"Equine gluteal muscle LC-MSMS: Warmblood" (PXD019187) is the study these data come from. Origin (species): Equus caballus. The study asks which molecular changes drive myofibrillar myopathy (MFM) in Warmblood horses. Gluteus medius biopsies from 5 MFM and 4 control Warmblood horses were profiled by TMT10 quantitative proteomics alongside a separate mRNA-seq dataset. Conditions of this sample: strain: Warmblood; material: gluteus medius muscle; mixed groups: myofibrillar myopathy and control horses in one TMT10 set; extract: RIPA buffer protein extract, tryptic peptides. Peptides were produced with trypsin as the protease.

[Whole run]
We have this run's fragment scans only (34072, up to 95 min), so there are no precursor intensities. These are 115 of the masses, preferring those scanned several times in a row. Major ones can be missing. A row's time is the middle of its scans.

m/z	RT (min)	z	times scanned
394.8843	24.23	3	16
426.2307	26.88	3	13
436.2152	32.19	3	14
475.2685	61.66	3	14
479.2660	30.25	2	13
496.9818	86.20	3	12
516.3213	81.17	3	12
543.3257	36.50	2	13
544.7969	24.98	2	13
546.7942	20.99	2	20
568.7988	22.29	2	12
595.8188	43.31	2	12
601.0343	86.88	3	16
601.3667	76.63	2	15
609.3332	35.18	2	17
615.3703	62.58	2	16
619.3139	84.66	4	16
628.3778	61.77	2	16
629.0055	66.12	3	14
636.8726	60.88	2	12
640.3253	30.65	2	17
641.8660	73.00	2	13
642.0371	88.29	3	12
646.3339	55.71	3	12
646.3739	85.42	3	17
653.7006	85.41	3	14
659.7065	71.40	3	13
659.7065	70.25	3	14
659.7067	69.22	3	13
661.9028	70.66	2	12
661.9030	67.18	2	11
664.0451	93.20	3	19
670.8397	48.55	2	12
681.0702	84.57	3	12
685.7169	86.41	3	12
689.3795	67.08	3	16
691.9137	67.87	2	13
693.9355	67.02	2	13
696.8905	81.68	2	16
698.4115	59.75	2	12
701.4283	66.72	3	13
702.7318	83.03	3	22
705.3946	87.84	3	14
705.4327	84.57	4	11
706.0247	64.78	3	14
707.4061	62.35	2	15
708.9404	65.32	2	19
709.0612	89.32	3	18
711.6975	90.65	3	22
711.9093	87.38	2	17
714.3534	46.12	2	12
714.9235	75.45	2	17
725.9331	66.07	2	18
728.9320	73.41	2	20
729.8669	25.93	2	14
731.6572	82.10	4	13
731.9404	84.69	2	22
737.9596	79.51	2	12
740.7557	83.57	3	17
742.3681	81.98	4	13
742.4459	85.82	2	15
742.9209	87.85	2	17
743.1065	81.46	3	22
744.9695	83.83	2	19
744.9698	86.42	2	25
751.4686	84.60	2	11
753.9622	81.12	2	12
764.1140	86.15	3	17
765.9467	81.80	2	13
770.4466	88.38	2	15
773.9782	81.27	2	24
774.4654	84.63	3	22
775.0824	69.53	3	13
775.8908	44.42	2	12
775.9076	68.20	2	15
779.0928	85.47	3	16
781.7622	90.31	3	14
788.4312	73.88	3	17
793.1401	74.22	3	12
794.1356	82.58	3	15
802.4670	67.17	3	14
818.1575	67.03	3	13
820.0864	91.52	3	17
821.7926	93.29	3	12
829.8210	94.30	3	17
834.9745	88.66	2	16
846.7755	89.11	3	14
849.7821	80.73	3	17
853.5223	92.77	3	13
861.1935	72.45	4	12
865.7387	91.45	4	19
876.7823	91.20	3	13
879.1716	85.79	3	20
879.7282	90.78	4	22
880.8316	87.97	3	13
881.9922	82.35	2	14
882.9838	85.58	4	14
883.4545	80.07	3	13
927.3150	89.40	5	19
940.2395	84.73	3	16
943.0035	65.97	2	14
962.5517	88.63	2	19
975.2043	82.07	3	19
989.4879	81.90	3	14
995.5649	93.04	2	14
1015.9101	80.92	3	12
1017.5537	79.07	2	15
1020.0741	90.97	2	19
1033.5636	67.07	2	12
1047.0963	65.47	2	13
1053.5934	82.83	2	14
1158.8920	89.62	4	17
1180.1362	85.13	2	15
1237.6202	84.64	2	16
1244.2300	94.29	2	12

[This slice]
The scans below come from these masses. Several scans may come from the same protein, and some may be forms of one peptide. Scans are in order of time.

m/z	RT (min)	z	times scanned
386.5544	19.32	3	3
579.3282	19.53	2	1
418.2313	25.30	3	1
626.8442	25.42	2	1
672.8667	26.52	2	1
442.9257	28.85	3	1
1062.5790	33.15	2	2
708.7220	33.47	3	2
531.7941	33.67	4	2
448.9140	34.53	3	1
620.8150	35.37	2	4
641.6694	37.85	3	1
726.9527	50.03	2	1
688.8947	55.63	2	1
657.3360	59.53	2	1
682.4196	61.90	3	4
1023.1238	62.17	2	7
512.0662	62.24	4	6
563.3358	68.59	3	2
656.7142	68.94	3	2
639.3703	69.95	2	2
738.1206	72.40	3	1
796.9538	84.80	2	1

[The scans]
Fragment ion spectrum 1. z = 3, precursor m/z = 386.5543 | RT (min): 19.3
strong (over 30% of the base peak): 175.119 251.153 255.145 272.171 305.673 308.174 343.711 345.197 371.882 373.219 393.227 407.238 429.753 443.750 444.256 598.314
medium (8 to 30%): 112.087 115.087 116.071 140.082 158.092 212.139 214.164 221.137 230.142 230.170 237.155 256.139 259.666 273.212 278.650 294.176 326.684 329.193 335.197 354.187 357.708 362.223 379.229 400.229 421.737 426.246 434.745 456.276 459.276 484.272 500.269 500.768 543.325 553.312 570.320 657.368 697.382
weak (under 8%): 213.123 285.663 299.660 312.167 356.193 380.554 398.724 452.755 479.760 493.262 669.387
Peptide call: [+229.1629]-DRNVATPR
Est. probability: 99%
Annotation: 112.087: immonium R-NH3, 158.092: y1-NH3, 175.119: y1, 230.170: tag ion, 251.153: b2(2+), 255.145: y2-NH3, 272.171: y2, 299.660: b3-NH3(2+), 308.174: b3(2+), 345.197: b1, 356.193: y3-NH3, 357.708: b4(2+), 373.219: y3, 380.554: precursor-H2O(3+), 393.227: b5(2+), 398.724: y7-NH3(2+), 407.238: y7(2+), 426.246: y4-H2O, 434.745: b6-H2O(2+), 443.750: b6(2+), 444.256: y4, 484.272: b2-NH3, 543.325: y5, 598.314: b3-NH3, 657.368: y6, 697.382: b4-NH3

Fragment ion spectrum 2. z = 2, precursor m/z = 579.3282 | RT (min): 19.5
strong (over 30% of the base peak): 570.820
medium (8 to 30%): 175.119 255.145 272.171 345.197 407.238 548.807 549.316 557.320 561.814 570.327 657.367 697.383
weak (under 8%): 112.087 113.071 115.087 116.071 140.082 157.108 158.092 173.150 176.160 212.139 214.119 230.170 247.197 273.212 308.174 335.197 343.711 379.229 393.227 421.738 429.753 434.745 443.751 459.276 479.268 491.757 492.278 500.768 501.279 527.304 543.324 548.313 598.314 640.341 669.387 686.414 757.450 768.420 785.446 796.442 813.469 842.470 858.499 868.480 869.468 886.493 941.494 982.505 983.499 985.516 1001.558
Same neutral mass as scan 1, at another charge and at about the same time. Recurring here: scan 1's b1, b5(2+), b6(2+), y1, y2, y5, y6 and y7(2+).
Peptide call: [+229.1629]-DRNVATPR
Est. probability: 99%
Annotation: 112.087: immonium R-NH3, 157.108: y1-H2O, 158.092: y1-NH3, 175.119: y1, 214.119: y4-NH3(2+), 230.170: tag ion, 255.145: y2-NH3, 272.171: y2, 345.197: b1, 393.227: b5(2+), 407.238: y7(2+), 434.745: b6-H2O(2+), 443.751: b6(2+), 492.278: b7(2+), 543.324: y5, 570.327: precursor-H2O(2+), 570.820: precursor-NH3(2+), 598.314: b3-NH3, 640.341: y6-NH3, 657.367: y6, 697.383: b4-NH3, 757.450: a5, 768.420: b5-NH3, 785.446: b5, 796.442: y7-NH3, 813.469: y7, 858.499: a6, 868.480: b6-H2O, 869.468: b6-NH3, 886.493: b6

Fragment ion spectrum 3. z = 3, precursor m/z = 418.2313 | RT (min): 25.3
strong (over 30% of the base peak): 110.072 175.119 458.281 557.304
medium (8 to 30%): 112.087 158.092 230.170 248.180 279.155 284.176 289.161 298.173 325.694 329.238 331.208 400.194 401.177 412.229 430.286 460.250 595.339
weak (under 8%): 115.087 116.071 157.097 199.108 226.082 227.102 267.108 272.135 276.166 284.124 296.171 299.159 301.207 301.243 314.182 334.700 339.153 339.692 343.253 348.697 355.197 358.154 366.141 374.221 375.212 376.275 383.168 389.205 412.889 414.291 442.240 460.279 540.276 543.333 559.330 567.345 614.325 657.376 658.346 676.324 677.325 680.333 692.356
Peptide call: [+229.1629]-VEHTPEGVR
Est. probability: 99%
Annotation: 110.072: immonium H, 112.087: immonium R-NH3, 157.097: int. GV, 158.092: y1-NH3, 175.119: y1, 199.108: int. TP, 227.102: int. PE, 230.170: tag ion, 267.108: int. EH, 279.155: y5(2+), 284.124: int. PEG, 298.173: b3(2+), 301.243: a1, 314.182: y3-NH3, 329.238: b1, 331.208: y3, 339.692: b4-H2O(2+), 348.697: b4(2+), 389.205: y7-H2O(2+), 412.229: precursor-H2O(3+), 430.286: a2, 442.240: y4-H2O, 458.281: b2, 460.250: y4, 540.276: y5-NH3, 557.304: y5, 567.345: a3, 595.339: b3, 658.346: y6

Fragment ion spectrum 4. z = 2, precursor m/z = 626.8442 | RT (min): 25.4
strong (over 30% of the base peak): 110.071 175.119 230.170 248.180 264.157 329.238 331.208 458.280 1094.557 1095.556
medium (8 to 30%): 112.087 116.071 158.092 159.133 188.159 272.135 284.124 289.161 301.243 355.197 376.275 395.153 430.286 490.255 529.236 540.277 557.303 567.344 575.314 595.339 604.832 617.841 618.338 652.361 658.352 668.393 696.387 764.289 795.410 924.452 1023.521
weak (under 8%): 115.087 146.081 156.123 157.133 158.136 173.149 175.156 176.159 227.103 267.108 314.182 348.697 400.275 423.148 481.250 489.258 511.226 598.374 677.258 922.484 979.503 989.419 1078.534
Same neutral mass as scan 3, in a different charge state and at about the same time. The peaks in common include that scan's b1, b2, b3, b4(2+), y1, y3, y5 and y6.
Peptide call: [+229.1629]-VEHTPEGVR
Est. probability: 99%
Annotation: 110.071: immonium H, 112.087: immonium R-NH3, 158.092: y1-NH3, 175.119: y1, 227.103: int. PE, 230.170: tag ion, 267.108: int. EH, 284.124: int. PEG, 301.243: a1, 314.182: y3-NH3, 329.238: b1, 331.208: y3, 348.697: b4(2+), 430.286: a2, 458.280: b2, 481.250: b7-H2O(2+), 490.255: b7(2+), 540.277: y5-NH3, 557.303: y5, 567.344: a3, 595.339: b3, 617.841: precursor-H2O(2+), 618.338: precursor-NH3(2+), 658.352: y6, 668.393: a4, 696.387: b4, 795.410: y7, 922.484: b6, 924.452: y8, 979.503: b7

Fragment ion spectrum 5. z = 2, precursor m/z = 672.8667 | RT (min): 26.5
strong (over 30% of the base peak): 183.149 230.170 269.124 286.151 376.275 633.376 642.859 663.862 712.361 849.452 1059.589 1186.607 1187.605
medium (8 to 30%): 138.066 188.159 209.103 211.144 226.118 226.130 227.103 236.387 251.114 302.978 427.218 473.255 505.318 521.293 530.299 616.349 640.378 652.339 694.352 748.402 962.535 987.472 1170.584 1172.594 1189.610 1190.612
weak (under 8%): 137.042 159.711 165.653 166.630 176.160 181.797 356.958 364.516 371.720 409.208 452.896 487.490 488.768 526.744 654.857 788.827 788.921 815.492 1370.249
Peptide call: [+42.0106]-SRPLTDQEK[+229.1629]
Est. probability: 99%
Annotation: 183.149: int. PL-CO, 211.144: int. PL, 230.170: tag ion, 269.124: b2-NH3, 286.151: b2, 376.275: y1, 427.218: int. PLTD, 473.255: y6-NH3(2+), 505.318: y2, 521.293: y7-H2O(2+), 530.299: y7(2+), 616.349: y3-NH3, 633.376: y3, 663.862: precursor-H2O(2+), 694.352: b6-H2O, 712.361: b6, 748.402: y4, 849.452: y5, 962.535: y6, 1059.589: y7

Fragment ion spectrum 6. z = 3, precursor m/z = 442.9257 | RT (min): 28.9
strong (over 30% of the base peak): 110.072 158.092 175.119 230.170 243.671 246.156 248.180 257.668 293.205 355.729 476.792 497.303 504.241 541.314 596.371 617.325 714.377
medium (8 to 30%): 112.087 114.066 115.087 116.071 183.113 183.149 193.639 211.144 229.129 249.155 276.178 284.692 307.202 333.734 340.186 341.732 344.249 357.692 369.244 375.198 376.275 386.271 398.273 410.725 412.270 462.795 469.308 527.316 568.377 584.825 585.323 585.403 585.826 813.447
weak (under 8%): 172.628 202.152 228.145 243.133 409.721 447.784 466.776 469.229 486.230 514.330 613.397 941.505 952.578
Peptide call: [+229.1629]-RQVPIEEAR
Est. probability: 99%
Annotation: 112.087: immonium R-NH3, 158.092: y1-NH3, 175.119: y1, 183.149: int. PI-CO, 193.639: b1(2+), 211.144: int. PI, 228.145: y2-H2O, 229.129: y2-NH3, 230.170: tag ion, 243.133: int. IE, 246.156: y2, 249.155: b2-NH3(2+), 257.668: b2(2+), 307.202: b3(2+), 340.186: int. PIE, 355.729: b4(2+), 357.692: y6(2+), 375.198: y3, 386.271: b1, 412.270: b5(2+), 469.229: int. PIEE, 476.792: b6(2+), 486.230: y4-H2O, 497.303: b2-NH3, 504.241: y4, 514.330: b2, 541.314: b7(2+), 585.403: a3, 596.371: b3-NH3, 613.397: b3, 617.325: y5, 714.377: y6, 813.447: y7, 941.505: y8, 952.578: b6

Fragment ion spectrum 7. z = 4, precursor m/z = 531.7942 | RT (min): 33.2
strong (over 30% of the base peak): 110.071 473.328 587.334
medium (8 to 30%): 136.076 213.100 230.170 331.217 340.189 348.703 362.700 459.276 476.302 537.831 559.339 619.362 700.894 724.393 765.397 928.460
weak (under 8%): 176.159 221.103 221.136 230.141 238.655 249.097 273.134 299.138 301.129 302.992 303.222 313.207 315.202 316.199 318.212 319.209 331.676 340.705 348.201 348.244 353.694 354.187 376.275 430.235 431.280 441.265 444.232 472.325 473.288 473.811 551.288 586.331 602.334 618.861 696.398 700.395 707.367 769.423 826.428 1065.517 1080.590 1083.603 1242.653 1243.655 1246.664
Peptide call: [+229.1629]-TQQHYYEK[+229.1629]DPK[+229.1629]
Est. probability: 99%
Annotation: 110.071: immonium H, 136.076: immonium Y, 230.170: tag ion, 273.134: int. HY-CO, 301.129: int. HY, 303.222: a1, 331.217: b1, 353.694: b4-H2O(2+), 354.187: b4-NH3(2+), 362.700: b4(2+), 376.275: y1, 431.280: a2, 441.265: b2-H2O, 444.232: b5(2+), 459.276: b2, 473.328: y2, 537.831: y5(2+), 551.288: b9(3+), 559.339: a3, 587.334: b3, 602.334: int. EK[+229.1629]D, 619.362: y6(2+), 696.398: a4, 700.894: y7(2+), 707.367: b4-NH3, 724.393: b4, 765.397: int. YEK[+229.1629]D, 769.423: y8(2+), 826.428: b9(2+)

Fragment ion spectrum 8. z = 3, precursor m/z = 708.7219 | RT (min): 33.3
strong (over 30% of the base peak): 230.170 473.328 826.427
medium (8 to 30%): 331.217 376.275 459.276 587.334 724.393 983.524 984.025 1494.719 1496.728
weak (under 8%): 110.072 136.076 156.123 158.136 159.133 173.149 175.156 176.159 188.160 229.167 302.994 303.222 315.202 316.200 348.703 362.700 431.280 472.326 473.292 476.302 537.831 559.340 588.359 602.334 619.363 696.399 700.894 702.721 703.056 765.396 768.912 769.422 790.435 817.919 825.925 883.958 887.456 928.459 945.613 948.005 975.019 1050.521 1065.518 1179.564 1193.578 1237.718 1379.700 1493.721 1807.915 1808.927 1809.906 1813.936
The same neutral mass as scan 7, at another charge and at about the same time. Recurring here: that scan's b4(2+), b9(2+), y1, y2, y5(2+), y6(2+), y7(2+) and y8(2+).
Peptide call: [+229.1629]-TQQHYYEK[+229.1629]DPK[+229.1629]
Est. probability: 99%
Annotation: 110.072: immonium H, 136.076: immonium Y, 230.170: tag ion, 303.222: a1, 331.217: b1, 362.700: b4(2+), 376.275: y1, 431.280: a2, 459.276: b2, 473.292: int. K[+229.1629]D, 473.328: y2, 537.831: y5(2+), 559.340: a3, 587.334: b3, 588.359: y3, 602.334: int. EK[+229.1629]D, 619.363: y6(2+), 696.399: a4, 700.894: y7(2+), 702.721: precursor-H2O(3+), 703.056: precursor-NH3(3+), 724.393: b4, 765.396: int. YEK[+229.1629]D, 768.912: b8(2+), 769.422: y8(2+), 817.919: b9-NH3(2+), 826.427: b9(2+), 887.456: b5, 945.613: y4, 1050.521: b6, 1179.564: b7, 1237.718: y6

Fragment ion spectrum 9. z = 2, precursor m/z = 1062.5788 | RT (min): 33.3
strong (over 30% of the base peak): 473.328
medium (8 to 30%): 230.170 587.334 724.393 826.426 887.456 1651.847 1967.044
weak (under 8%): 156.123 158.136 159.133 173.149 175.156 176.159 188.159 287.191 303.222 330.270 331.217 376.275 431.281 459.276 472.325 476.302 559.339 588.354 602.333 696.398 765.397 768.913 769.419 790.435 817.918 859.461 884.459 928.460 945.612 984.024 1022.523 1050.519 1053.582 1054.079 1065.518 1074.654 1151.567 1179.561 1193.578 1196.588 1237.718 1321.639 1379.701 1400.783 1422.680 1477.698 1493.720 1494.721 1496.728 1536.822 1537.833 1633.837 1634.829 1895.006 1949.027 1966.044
The same neutral mass as scan 8, at another charge and at about the same time. Shared peaks include that scan's b8(2+), b9(2+), y1, y2, y3, y4, y6 and y8(2+).
Peptide call: [+229.1629]-TQQHYYEK[+229.1629]DPK[+229.1629]
Est. probability: 99%
Annotation: 230.170: tag ion, 303.222: a1, 331.217: b1, 376.275: y1, 431.281: a2, 459.276: b2, 473.328: y2, 559.339: a3, 587.334: b3, 588.354: y3, 602.333: int. EK[+229.1629]D, 696.398: a4, 724.393: b4, 765.397: int. YEK[+229.1629]D, 768.913: b8(2+), 769.419: y8(2+), 817.918: b9-NH3(2+), 826.426: b9(2+), 859.461: a5, 887.456: b5, 945.612: y4, 1022.523: a6, 1050.519: b6, 1053.582: precursor-H2O(2+), 1054.079: precursor-NH3(2+), 1074.654: y5, 1151.567: a7, 1179.561: b7, 1237.718: y6, 1400.783: y7, 1536.822: b8, 1537.833: y8, 1633.837: b9-H2O, 1634.829: b9-NH3, 1651.847: b9

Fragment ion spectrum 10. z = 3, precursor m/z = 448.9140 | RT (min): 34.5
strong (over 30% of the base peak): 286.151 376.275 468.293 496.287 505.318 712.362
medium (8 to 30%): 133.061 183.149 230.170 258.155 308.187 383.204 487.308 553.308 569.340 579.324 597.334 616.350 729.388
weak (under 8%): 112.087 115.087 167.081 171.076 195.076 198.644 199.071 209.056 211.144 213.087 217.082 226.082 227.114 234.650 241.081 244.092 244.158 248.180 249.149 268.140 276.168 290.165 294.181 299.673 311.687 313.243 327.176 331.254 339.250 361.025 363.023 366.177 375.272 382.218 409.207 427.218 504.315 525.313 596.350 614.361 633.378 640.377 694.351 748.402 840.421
The same neutral mass as scan 5, at another charge, but 8 min later. Recurring here: scan 5's b2, b6, y1, y2, y3 and y4.
Peptide call: [+42.0106]-SRPLTDQEK[+229.1629]
Est. probability: 99%
Annotation: 112.087: immonium R-NH3, 183.149: int. PL-CO, 199.071: int. TD-H2O, 211.144: int. PL, 217.082: int. TD, 230.170: tag ion, 244.092: int. DQ, 244.158: y2-H2O(2+), 258.155: a2, 268.140: b2-H2O, 286.151: b2, 290.165: b5-H2O(2+), 308.187: y3-H2O(2+), 366.177: b3-NH3, 376.275: y1, 383.204: b3, 427.218: int. PLTD, 468.293: a4, 487.308: y2-H2O, 496.287: b4, 505.318: y2, 569.340: a5, 579.324: b5-H2O, 597.334: b5, 616.350: y3-NH3, 633.378: y3, 694.351: b6-H2O, 712.362: b6, 748.402: y4, 840.421: b7

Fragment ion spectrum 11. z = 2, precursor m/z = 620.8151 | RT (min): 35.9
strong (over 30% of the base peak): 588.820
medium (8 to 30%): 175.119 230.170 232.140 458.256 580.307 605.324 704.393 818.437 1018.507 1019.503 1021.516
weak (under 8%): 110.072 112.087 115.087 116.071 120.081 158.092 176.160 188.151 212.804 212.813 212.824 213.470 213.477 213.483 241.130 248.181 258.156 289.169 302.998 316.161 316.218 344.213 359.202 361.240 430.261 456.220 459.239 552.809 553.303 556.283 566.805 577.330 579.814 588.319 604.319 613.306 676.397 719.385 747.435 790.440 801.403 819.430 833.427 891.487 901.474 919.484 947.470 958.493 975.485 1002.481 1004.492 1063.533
Peptide call: [+229.1629]-NNFVNTM[+15.9949]R
Est. probability: 99%
Annotation: 112.087: immonium R-NH3, 120.081: immonium F, 158.092: y1-NH3, 175.119: y1, 230.170: tag ion, 258.156: y2-CH4SO, 316.218: a1, 344.213: b1, 359.202: y3-CH4SO, 430.261: a2, 458.256: b2, 577.330: a3, 588.820: precursor-CH4SO(2+), 605.324: b3, 676.397: a4, 704.393: b4, 719.385: y6-CH4SO, 790.440: a5, 801.403: b5-NH3, 818.437: b5, 833.427: y7-CH4SO, 891.487: a6, 901.474: b6-H2O, 919.484: b6

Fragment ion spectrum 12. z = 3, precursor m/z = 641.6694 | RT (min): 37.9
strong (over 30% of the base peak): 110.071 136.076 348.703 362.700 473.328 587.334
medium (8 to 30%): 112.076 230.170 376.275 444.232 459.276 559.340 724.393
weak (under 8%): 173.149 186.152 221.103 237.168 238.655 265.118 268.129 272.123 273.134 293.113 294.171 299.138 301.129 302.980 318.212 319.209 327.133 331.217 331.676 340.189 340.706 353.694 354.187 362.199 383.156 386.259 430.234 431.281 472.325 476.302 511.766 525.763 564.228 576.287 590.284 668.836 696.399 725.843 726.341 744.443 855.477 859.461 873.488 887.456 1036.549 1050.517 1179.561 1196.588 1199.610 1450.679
Peptide call: [+229.1629]-TQQHYYERDPK[+229.1629]
Est. probability: 99%
Annotation: 110.071: immonium H, 136.076: immonium Y, 230.170: tag ion, 237.168: y2(2+), 265.118: int. YE-CO, 273.134: int. HY-CO, 293.113: int. YE, 299.138: int. YY-CO, 301.129: int. HY, 327.133: int. YY, 331.217: b1, 353.694: b4-H2O(2+), 354.187: b4-NH3(2+), 362.700: b4(2+), 376.275: y1, 431.281: a2, 444.232: b5(2+), 459.276: b2, 473.328: y2, 525.763: b6(2+), 559.340: a3, 587.334: b3, 590.284: b7(2+), 696.399: a4, 724.393: b4, 725.843: b9(2+), 726.341: b9(2+)+i, 859.461: a5, 887.456: b5, 1050.517: b6, 1179.561: b7, 1450.679: b9

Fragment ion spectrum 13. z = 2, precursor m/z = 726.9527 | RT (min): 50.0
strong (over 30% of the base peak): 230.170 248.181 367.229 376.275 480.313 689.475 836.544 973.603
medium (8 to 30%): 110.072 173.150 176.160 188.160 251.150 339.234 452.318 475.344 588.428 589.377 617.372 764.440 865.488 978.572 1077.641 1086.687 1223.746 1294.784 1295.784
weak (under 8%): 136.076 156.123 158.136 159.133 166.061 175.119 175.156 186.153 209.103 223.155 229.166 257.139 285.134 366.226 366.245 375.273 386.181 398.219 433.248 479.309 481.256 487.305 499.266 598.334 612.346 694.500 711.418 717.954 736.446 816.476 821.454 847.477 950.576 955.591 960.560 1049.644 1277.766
Peptide call: [+229.1629]-HLHFTLVK[+229.1629]
Est. probability: 99%
Annotation: 110.072: immonium H, 223.155: int. LH-CO, 230.170: tag ion, 251.150: int. LH, 257.139: int. HF-CO, 285.134: int. HF, 339.234: a1, 367.229: b1, 376.275: y1, 386.181: int. HFT, 398.219: int. LHF, 433.248: b5(2+), 452.318: a2, 475.344: y2, 480.313: b2, 487.305: y6(2+), 499.266: int. LHFT, 588.428: y3, 589.377: a3, 617.372: b3, 689.475: y4, 717.954: precursor-H2O(2+), 736.446: a4, 764.440: b4, 836.544: y5, 847.477: b5-H2O, 865.488: b5, 950.576: a6, 955.591: y6-H2O, 960.560: b6-H2O, 973.603: y6, 978.572: b6, 1049.644: a7, 1077.641: b7, 1086.687: y7

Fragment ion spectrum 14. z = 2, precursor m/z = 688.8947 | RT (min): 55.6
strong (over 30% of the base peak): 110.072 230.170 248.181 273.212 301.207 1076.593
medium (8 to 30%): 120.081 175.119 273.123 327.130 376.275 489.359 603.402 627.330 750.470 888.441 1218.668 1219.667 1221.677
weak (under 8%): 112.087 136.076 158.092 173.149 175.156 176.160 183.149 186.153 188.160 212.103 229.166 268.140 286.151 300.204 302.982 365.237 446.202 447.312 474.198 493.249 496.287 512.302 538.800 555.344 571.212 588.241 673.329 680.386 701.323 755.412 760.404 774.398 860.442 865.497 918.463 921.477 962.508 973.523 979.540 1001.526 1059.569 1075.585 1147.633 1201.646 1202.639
Peptide call: [+229.1629]-APNDFNLK[+229.1629]
Est. probability: 99%
Annotation: 120.081: immonium F, 212.103: int. PN, 230.170: tag ion, 273.212: a1, 301.207: b1, 327.130: int. PND, 376.275: y1, 474.198: int. PNDF, 489.359: y2, 512.302: b3, 538.800: y7(2+), 588.241: int. PNDFN, 603.402: y3, 627.330: b4, 680.386: precursor-NH3(2+), 701.323: int. PNDFNL, 750.470: y4, 774.398: b5, 860.442: a6, 865.497: y5, 888.441: b6, 962.508: y6-NH3, 973.523: a7, 979.540: y6, 1001.526: b7, 1059.569: y7-NH3, 1076.593: y7

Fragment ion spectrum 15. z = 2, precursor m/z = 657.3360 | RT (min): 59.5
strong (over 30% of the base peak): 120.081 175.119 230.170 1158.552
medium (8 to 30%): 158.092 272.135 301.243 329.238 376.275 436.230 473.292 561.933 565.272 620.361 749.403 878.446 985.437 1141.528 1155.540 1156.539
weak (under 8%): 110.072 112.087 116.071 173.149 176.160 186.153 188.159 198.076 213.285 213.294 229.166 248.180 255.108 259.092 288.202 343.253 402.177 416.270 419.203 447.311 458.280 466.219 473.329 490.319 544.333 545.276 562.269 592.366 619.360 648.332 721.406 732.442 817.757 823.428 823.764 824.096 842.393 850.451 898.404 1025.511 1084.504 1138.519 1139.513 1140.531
Peptide call: [+229.1629]-VSGFEEFNR
Est. probability: 99%
Annotation: 112.087: immonium R-NH3, 120.081: immonium F, 158.092: y1-NH3, 175.119: y1, 230.170: tag ion, 259.092: int. EE, 272.135: y2-NH3, 301.243: a1, 329.238: b1, 416.270: b2, 419.203: y3-NH3, 436.230: y3, 473.292: b3, 565.272: y4, 592.366: a4, 620.361: b4, 648.332: precursor-H2O(2+), 721.406: a5, 749.403: b5, 850.451: a6, 878.446: b6, 898.404: y7, 985.437: y8, 1025.511: b7

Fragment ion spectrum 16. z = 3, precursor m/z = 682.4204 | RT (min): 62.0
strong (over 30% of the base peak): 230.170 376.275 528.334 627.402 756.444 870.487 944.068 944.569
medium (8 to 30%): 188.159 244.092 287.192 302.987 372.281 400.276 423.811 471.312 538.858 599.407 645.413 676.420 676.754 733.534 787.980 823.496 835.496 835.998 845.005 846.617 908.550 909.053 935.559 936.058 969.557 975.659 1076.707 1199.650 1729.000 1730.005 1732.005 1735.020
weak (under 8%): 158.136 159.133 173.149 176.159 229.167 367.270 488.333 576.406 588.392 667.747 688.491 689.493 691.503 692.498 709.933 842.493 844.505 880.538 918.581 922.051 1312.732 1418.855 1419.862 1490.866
Peptide call: [+229.1629]-GLAGVENVTELK[+229.1629]K[+229.1629]
Est. probability: 99%
Annotation: 230.170: tag ion, 244.092: int. EN, 287.192: b1, 367.270: y2(2+), 372.281: a2, 376.275: y1, 400.276: b2, 423.811: y3(2+), 471.312: b3, 488.333: y4(2+), 528.334: b4, 538.858: y5(2+), 588.392: y6(2+), 599.407: a5, 627.402: b5, 645.413: y7(2+), 676.420: precursor-H2O(3+), 676.754: precursor-NH3(3+), 709.933: y8(2+), 733.534: y2, 756.444: b6, 787.980: y10(2+), 823.496: y11(2+), 835.496: b12(2+), 835.998: b12(2+)+i, 842.493: a7, 846.617: y3, 870.487: b7, 969.557: b8, 975.659: y4, 1076.707: y5, 1199.650: b10, 1312.732: b11, 1418.855: y8, 1419.862: y8+i

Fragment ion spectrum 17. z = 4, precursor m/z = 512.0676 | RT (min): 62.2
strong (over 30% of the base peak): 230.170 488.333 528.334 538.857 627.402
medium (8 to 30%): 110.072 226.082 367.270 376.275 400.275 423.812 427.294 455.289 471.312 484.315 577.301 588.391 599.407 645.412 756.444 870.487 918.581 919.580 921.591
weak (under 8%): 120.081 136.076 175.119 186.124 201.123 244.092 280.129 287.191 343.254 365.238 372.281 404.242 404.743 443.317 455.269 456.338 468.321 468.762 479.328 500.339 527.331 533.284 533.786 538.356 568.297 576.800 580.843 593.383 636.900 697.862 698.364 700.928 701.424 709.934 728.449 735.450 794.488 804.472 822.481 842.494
Same neutral mass as scan 16, at another charge and at about the same time. Recurring here: that scan's y1, y2(2+), y3(2+), y4(2+), y5(2+), y6(2+), y7(2+) and y8(2+).
Peptide call: [+229.1629]-GLAGVENVTELK[+229.1629]K[+229.1629]
Est. probability: 99%
Annotation: 201.123: int. VT, 226.082: int. EN-H2O, 230.170: tag ion, 244.092: int. EN, 287.191: b1, 367.270: y2(2+), 372.281: a2, 376.275: y1, 400.275: b2, 423.812: y3(2+), 443.317: a3, 471.312: b3, 479.328: y4-H2O(2+), 488.333: y4(2+), 500.339: a4, 528.334: b4, 538.857: y5(2+), 588.391: y6(2+), 599.407: a5, 627.402: b5, 636.900: y7-NH3(2+), 645.412: y7(2+), 700.928: y8-H2O(2+), 701.424: y8-NH3(2+), 709.934: y8(2+), 728.449: a6, 756.444: b6, 842.494: a7, 870.487: b7

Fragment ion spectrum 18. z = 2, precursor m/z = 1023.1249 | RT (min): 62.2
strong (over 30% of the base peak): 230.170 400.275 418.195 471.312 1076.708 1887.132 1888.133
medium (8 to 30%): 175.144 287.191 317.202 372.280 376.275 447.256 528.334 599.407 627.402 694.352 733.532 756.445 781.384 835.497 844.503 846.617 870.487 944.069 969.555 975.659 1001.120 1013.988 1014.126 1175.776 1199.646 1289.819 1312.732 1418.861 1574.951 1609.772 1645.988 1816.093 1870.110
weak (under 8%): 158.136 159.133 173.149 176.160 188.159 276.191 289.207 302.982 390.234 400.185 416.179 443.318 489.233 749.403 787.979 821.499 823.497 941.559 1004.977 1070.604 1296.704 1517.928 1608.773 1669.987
Same neutral mass as scan 16, at another charge and at about the same time. Shared peaks include scan 16's y1, y2, y3, y4, y5, y8, y10(2+) and y11(2+).
Peptide call: [+229.1629]-GLAGVENVTELK[+229.1629]K[+229.1629]
Est. probability: 99%
Annotation: 230.170: tag ion, 287.191: b1, 372.280: a2, 376.275: y1, 400.185: int. GVEN, 400.275: b2, 443.318: a3, 471.312: b3, 528.334: b4, 599.407: a5, 627.402: b5, 733.532: y2, 756.445: b6, 787.979: y10(2+), 823.497: y11(2+), 835.497: b12(2+), 846.617: y3, 870.487: b7, 941.559: a8, 969.555: b8, 975.659: y4, 1014.126: precursor-H2O(2+), 1070.604: b9, 1076.708: y5, 1175.776: y6, 1199.646: b10, 1289.819: y7, 1312.732: b11, 1418.861: y8, 1517.928: y9, 1574.951: y10, 1645.988: y11, 1669.987: b12

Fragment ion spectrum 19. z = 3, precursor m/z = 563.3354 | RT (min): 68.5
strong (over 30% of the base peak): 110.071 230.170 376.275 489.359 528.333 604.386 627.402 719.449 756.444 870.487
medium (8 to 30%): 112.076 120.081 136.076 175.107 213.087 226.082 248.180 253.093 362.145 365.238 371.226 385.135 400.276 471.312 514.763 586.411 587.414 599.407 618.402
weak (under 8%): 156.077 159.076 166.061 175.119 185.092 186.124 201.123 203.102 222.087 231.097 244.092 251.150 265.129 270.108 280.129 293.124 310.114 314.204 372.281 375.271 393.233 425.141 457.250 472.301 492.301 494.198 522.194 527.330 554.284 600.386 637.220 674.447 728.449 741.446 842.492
Against scan 18, the neutral mass is about 357.25 Da lighter. Shared peaks include that scan's b2, b3, b4, b5, b6, b7 and y1. Moved by the same mass: that scan's y3 to 489.359 (y2 here), y4 to 618.402 (y3 here), y5 to 719.449 (y4 here).
Peptide call: [+229.1629]-GLAGVENVTELK[+229.1629]
Est. probability: 99%
Annotation: 201.123: int. VT, 203.102: int. TE-CO, 213.087: int. TE-H2O, 226.082: int. EN-H2O, 230.170: tag ion, 231.097: int. TE, 244.092: int. EN, 372.281: a2, 376.275: y1, 400.276: b2, 471.312: b3, 489.359: y2, 528.333: b4, 599.407: a5, 600.386: y3-H2O, 618.402: y3, 627.402: b5, 719.449: y4, 728.449: a6, 756.444: b6, 842.492: a7, 870.487: b7

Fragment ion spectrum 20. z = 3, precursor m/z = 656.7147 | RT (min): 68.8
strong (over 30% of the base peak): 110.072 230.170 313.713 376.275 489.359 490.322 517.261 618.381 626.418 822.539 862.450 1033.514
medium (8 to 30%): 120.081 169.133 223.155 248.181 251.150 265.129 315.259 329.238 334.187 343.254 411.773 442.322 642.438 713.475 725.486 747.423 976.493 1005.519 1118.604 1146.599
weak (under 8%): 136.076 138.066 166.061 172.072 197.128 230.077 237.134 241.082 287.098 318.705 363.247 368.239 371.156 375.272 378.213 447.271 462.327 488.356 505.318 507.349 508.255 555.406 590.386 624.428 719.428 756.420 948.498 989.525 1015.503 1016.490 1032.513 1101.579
Peptide call: [+229.1629]-LFQEDNGIPVHLK[+229.1629]
Est. probability: 99%
Annotation: 110.072: immonium H, 120.081: immonium F, 169.133: int. PV-CO, 172.072: int. NG, 197.128: int. PV, 223.155: int. HL-CO, 230.077: int. DN, 230.170: tag ion, 237.134: int. VH, 251.150: int. HL, 287.098: int. DNG, 313.713: y3(2+), 315.259: a1, 334.187: int. PVH, 343.254: b1, 363.247: y4(2+), 376.275: y1, 411.773: y5(2+), 447.271: int. IPVH, 462.327: a2, 489.359: y2, 490.322: b2, 590.386: a3, 618.381: b3, 626.418: y3, 719.428: a4, 725.486: y4, 747.423: b4, 822.539: y5, 862.450: b5, 948.498: a6, 976.493: b6, 1005.519: a7, 1015.503: b7-H2O, 1016.490: b7-NH3, 1033.514: b7, 1118.604: a8, 1146.599: b8

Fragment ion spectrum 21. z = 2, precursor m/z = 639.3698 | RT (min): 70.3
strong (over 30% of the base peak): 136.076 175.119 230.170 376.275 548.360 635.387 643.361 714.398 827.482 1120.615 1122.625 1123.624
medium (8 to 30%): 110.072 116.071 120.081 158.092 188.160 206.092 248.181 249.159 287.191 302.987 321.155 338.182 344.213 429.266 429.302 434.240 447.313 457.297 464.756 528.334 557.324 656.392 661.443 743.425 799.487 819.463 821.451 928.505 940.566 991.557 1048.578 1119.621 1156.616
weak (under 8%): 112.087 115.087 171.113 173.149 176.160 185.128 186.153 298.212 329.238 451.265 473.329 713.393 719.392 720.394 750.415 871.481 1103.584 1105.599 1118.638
Peptide call: [+229.1629]-GGIADALLYR
Est. probability: 99%
Annotation: 112.087: immonium R-NH3, 136.076: immonium Y, 158.092: y1-NH3, 171.113: int. GI, 175.119: y1, 185.128: int. IA, 230.170: tag ion, 287.191: b1, 298.212: int. ALL, 321.155: y2-NH3, 338.182: y2, 344.213: b2, 429.302: a3, 434.240: y3-NH3, 451.265: y3, 457.297: b3, 528.334: b4, 635.387: y5, 643.361: b5, 714.398: b6, 750.415: y6, 799.487: a7, 821.451: y7, 827.482: b7, 940.566: b8, 991.557: y9

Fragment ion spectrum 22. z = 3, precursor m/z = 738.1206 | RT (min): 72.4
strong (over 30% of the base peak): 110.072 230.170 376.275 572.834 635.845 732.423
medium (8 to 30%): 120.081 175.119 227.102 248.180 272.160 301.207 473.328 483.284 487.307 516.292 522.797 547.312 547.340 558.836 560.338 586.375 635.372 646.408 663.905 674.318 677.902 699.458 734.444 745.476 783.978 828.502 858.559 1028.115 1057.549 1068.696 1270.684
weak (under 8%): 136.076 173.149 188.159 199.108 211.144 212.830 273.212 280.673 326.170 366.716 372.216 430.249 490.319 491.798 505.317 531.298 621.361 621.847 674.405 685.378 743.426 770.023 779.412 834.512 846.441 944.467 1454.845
Peptide call: [+229.1629]-AEEDK[+229.1629]IPLLVVGNK[+229.1629]
Est. probability: 99%
Annotation: 230.170: tag ion, 273.212: a1, 301.207: b1, 376.275: y1, 430.249: b2, 490.319: y2, 516.292: b5(2+), 531.298: a3, 547.340: y3, 572.834: b6(2+), 586.375: int. DK[+229.1629]I, 621.361: b7(2+), 646.408: y4, 674.318: b4, 677.902: b8(2+), 734.444: b9(2+), 745.476: y5, 770.023: y10(2+), 783.978: b10(2+), 858.559: y6, 1068.696: y8

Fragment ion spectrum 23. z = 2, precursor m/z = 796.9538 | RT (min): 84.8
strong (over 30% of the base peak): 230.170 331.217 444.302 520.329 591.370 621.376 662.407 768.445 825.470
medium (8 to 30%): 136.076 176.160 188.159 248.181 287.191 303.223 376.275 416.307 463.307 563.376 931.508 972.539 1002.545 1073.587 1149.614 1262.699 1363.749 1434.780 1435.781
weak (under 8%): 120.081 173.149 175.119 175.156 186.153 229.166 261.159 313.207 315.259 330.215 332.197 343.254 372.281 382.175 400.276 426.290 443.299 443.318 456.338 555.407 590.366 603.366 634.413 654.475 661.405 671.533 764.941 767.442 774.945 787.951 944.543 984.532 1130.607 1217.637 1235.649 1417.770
Peptide call: [+229.1629]-TIFAYFTGSK[+229.1629]
Est. probability: 99%
Annotation: 120.081: immonium F, 136.076: immonium Y, 230.170: tag ion, 261.159: int. IF, 303.223: a1, 331.217: b1, 332.197: int. IFA, 376.275: y1, 382.175: int. FAY, 416.307: a2, 426.290: b2-H2O, 444.302: b2, 463.307: y2, 520.329: y3, 563.376: a3, 591.370: b3, 603.366: y4-H2O, 621.376: y4, 634.413: a4, 662.407: b4, 768.445: y5, 787.951: precursor-H2O(2+), 825.470: b5, 931.508: y6, 944.543: a6, 972.539: b6, 984.532: y7-H2O, 1002.545: y7, 1073.587: b7, 1130.607: b8, 1149.614: y8, 1217.637: b9, 1262.699: y9

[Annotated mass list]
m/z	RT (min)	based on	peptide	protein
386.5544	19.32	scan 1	[+229.1629]-DRNVATPR	PYGM
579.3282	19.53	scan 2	[+229.1629]-DRNVATPR	PYGM
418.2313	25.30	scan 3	[+229.1629]-VEHTPEGVR	a variant or close relative of PYGM
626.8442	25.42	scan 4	[+229.1629]-VEHTPEGVR	a variant or close relative of PYGM
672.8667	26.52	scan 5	[+42.0106]-SRPLTDQEK[+229.1629]	PYGM
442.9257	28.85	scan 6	[+229.1629]-RQVPIEEAR	RALB
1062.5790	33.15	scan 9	[+229.1629]-TQQHYYEK[+229.1629]DPK[+229.1629]	PYGM
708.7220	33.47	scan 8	[+229.1629]-TQQHYYEK[+229.1629]DPK[+229.1629]	PYGM
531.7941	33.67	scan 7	[+229.1629]-TQQHYYEK[+229.1629]DPK[+229.1629]	PYGM
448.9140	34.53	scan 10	[+42.0106]-SRPLTDQEK[+229.1629]	PYGM
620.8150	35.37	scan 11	[+229.1629]-NNFVNTM[+15.9949]R	PYGM
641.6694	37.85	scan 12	[+229.1629]-TQQHYYERDPK[+229.1629]	a variant or close relative of PYGM
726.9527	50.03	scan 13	[+229.1629]-HLHFTLVK[+229.1629]	PYGM
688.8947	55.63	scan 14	[+229.1629]-APNDFNLK[+229.1629]	PYGM
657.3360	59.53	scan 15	[+229.1629]-VSGFEEFNR	TXNDC17
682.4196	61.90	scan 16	[+229.1629]-GLAGVENVTELK[+229.1629]K[+229.1629]	PYGM
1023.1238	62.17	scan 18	[+229.1629]-GLAGVENVTELK[+229.1629]K[+229.1629]	PYGM
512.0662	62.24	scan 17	[+229.1629]-GLAGVENVTELK[+229.1629]K[+229.1629]	PYGM
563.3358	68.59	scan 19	[+229.1629]-GLAGVENVTELK[+229.1629]	PYGM
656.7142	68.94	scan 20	[+229.1629]-LFQEDNGIPVHLK[+229.1629]	COX7A2
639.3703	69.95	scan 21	[+229.1629]-GGIADALLYR	COX7A2
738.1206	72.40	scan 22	[+229.1629]-AEEDK[+229.1629]IPLLVVGNK[+229.1629]	RALB
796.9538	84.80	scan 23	[+229.1629]-TIFAYFTGSK[+229.1629]	TXNDC17

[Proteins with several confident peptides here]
- Scans 1, 2, 3, 4, 5, 7, 8, 9, 10, 11, 12, 13, 14, 16, 17, 18 and 19: 10 peptides of Alpha-1,4 glucan phosphorylase (PYGM, B9A9U9) or of its close relatives.
- Scans 6 and 22: 2 peptides of small monomeric GTPase (RALB, A0A9L0TDR8). These scans cover residues 175-188 and 195-203 of its 265 residues.
- Scans 15 and 23: 2 peptides of Thioredoxin domain-containing protein 17 (TXNDC17, A0A9L0RY71). These scans cover residues 9-17 and 26-35 of its 161 residues.
- Scans 20 and 21: 2 peptides of Cytochrome c oxidase subunit 7A2, mitochondrial (COX7A2, A0A9L0RJM5). These scans cover residues 66-88 of its 115 residues.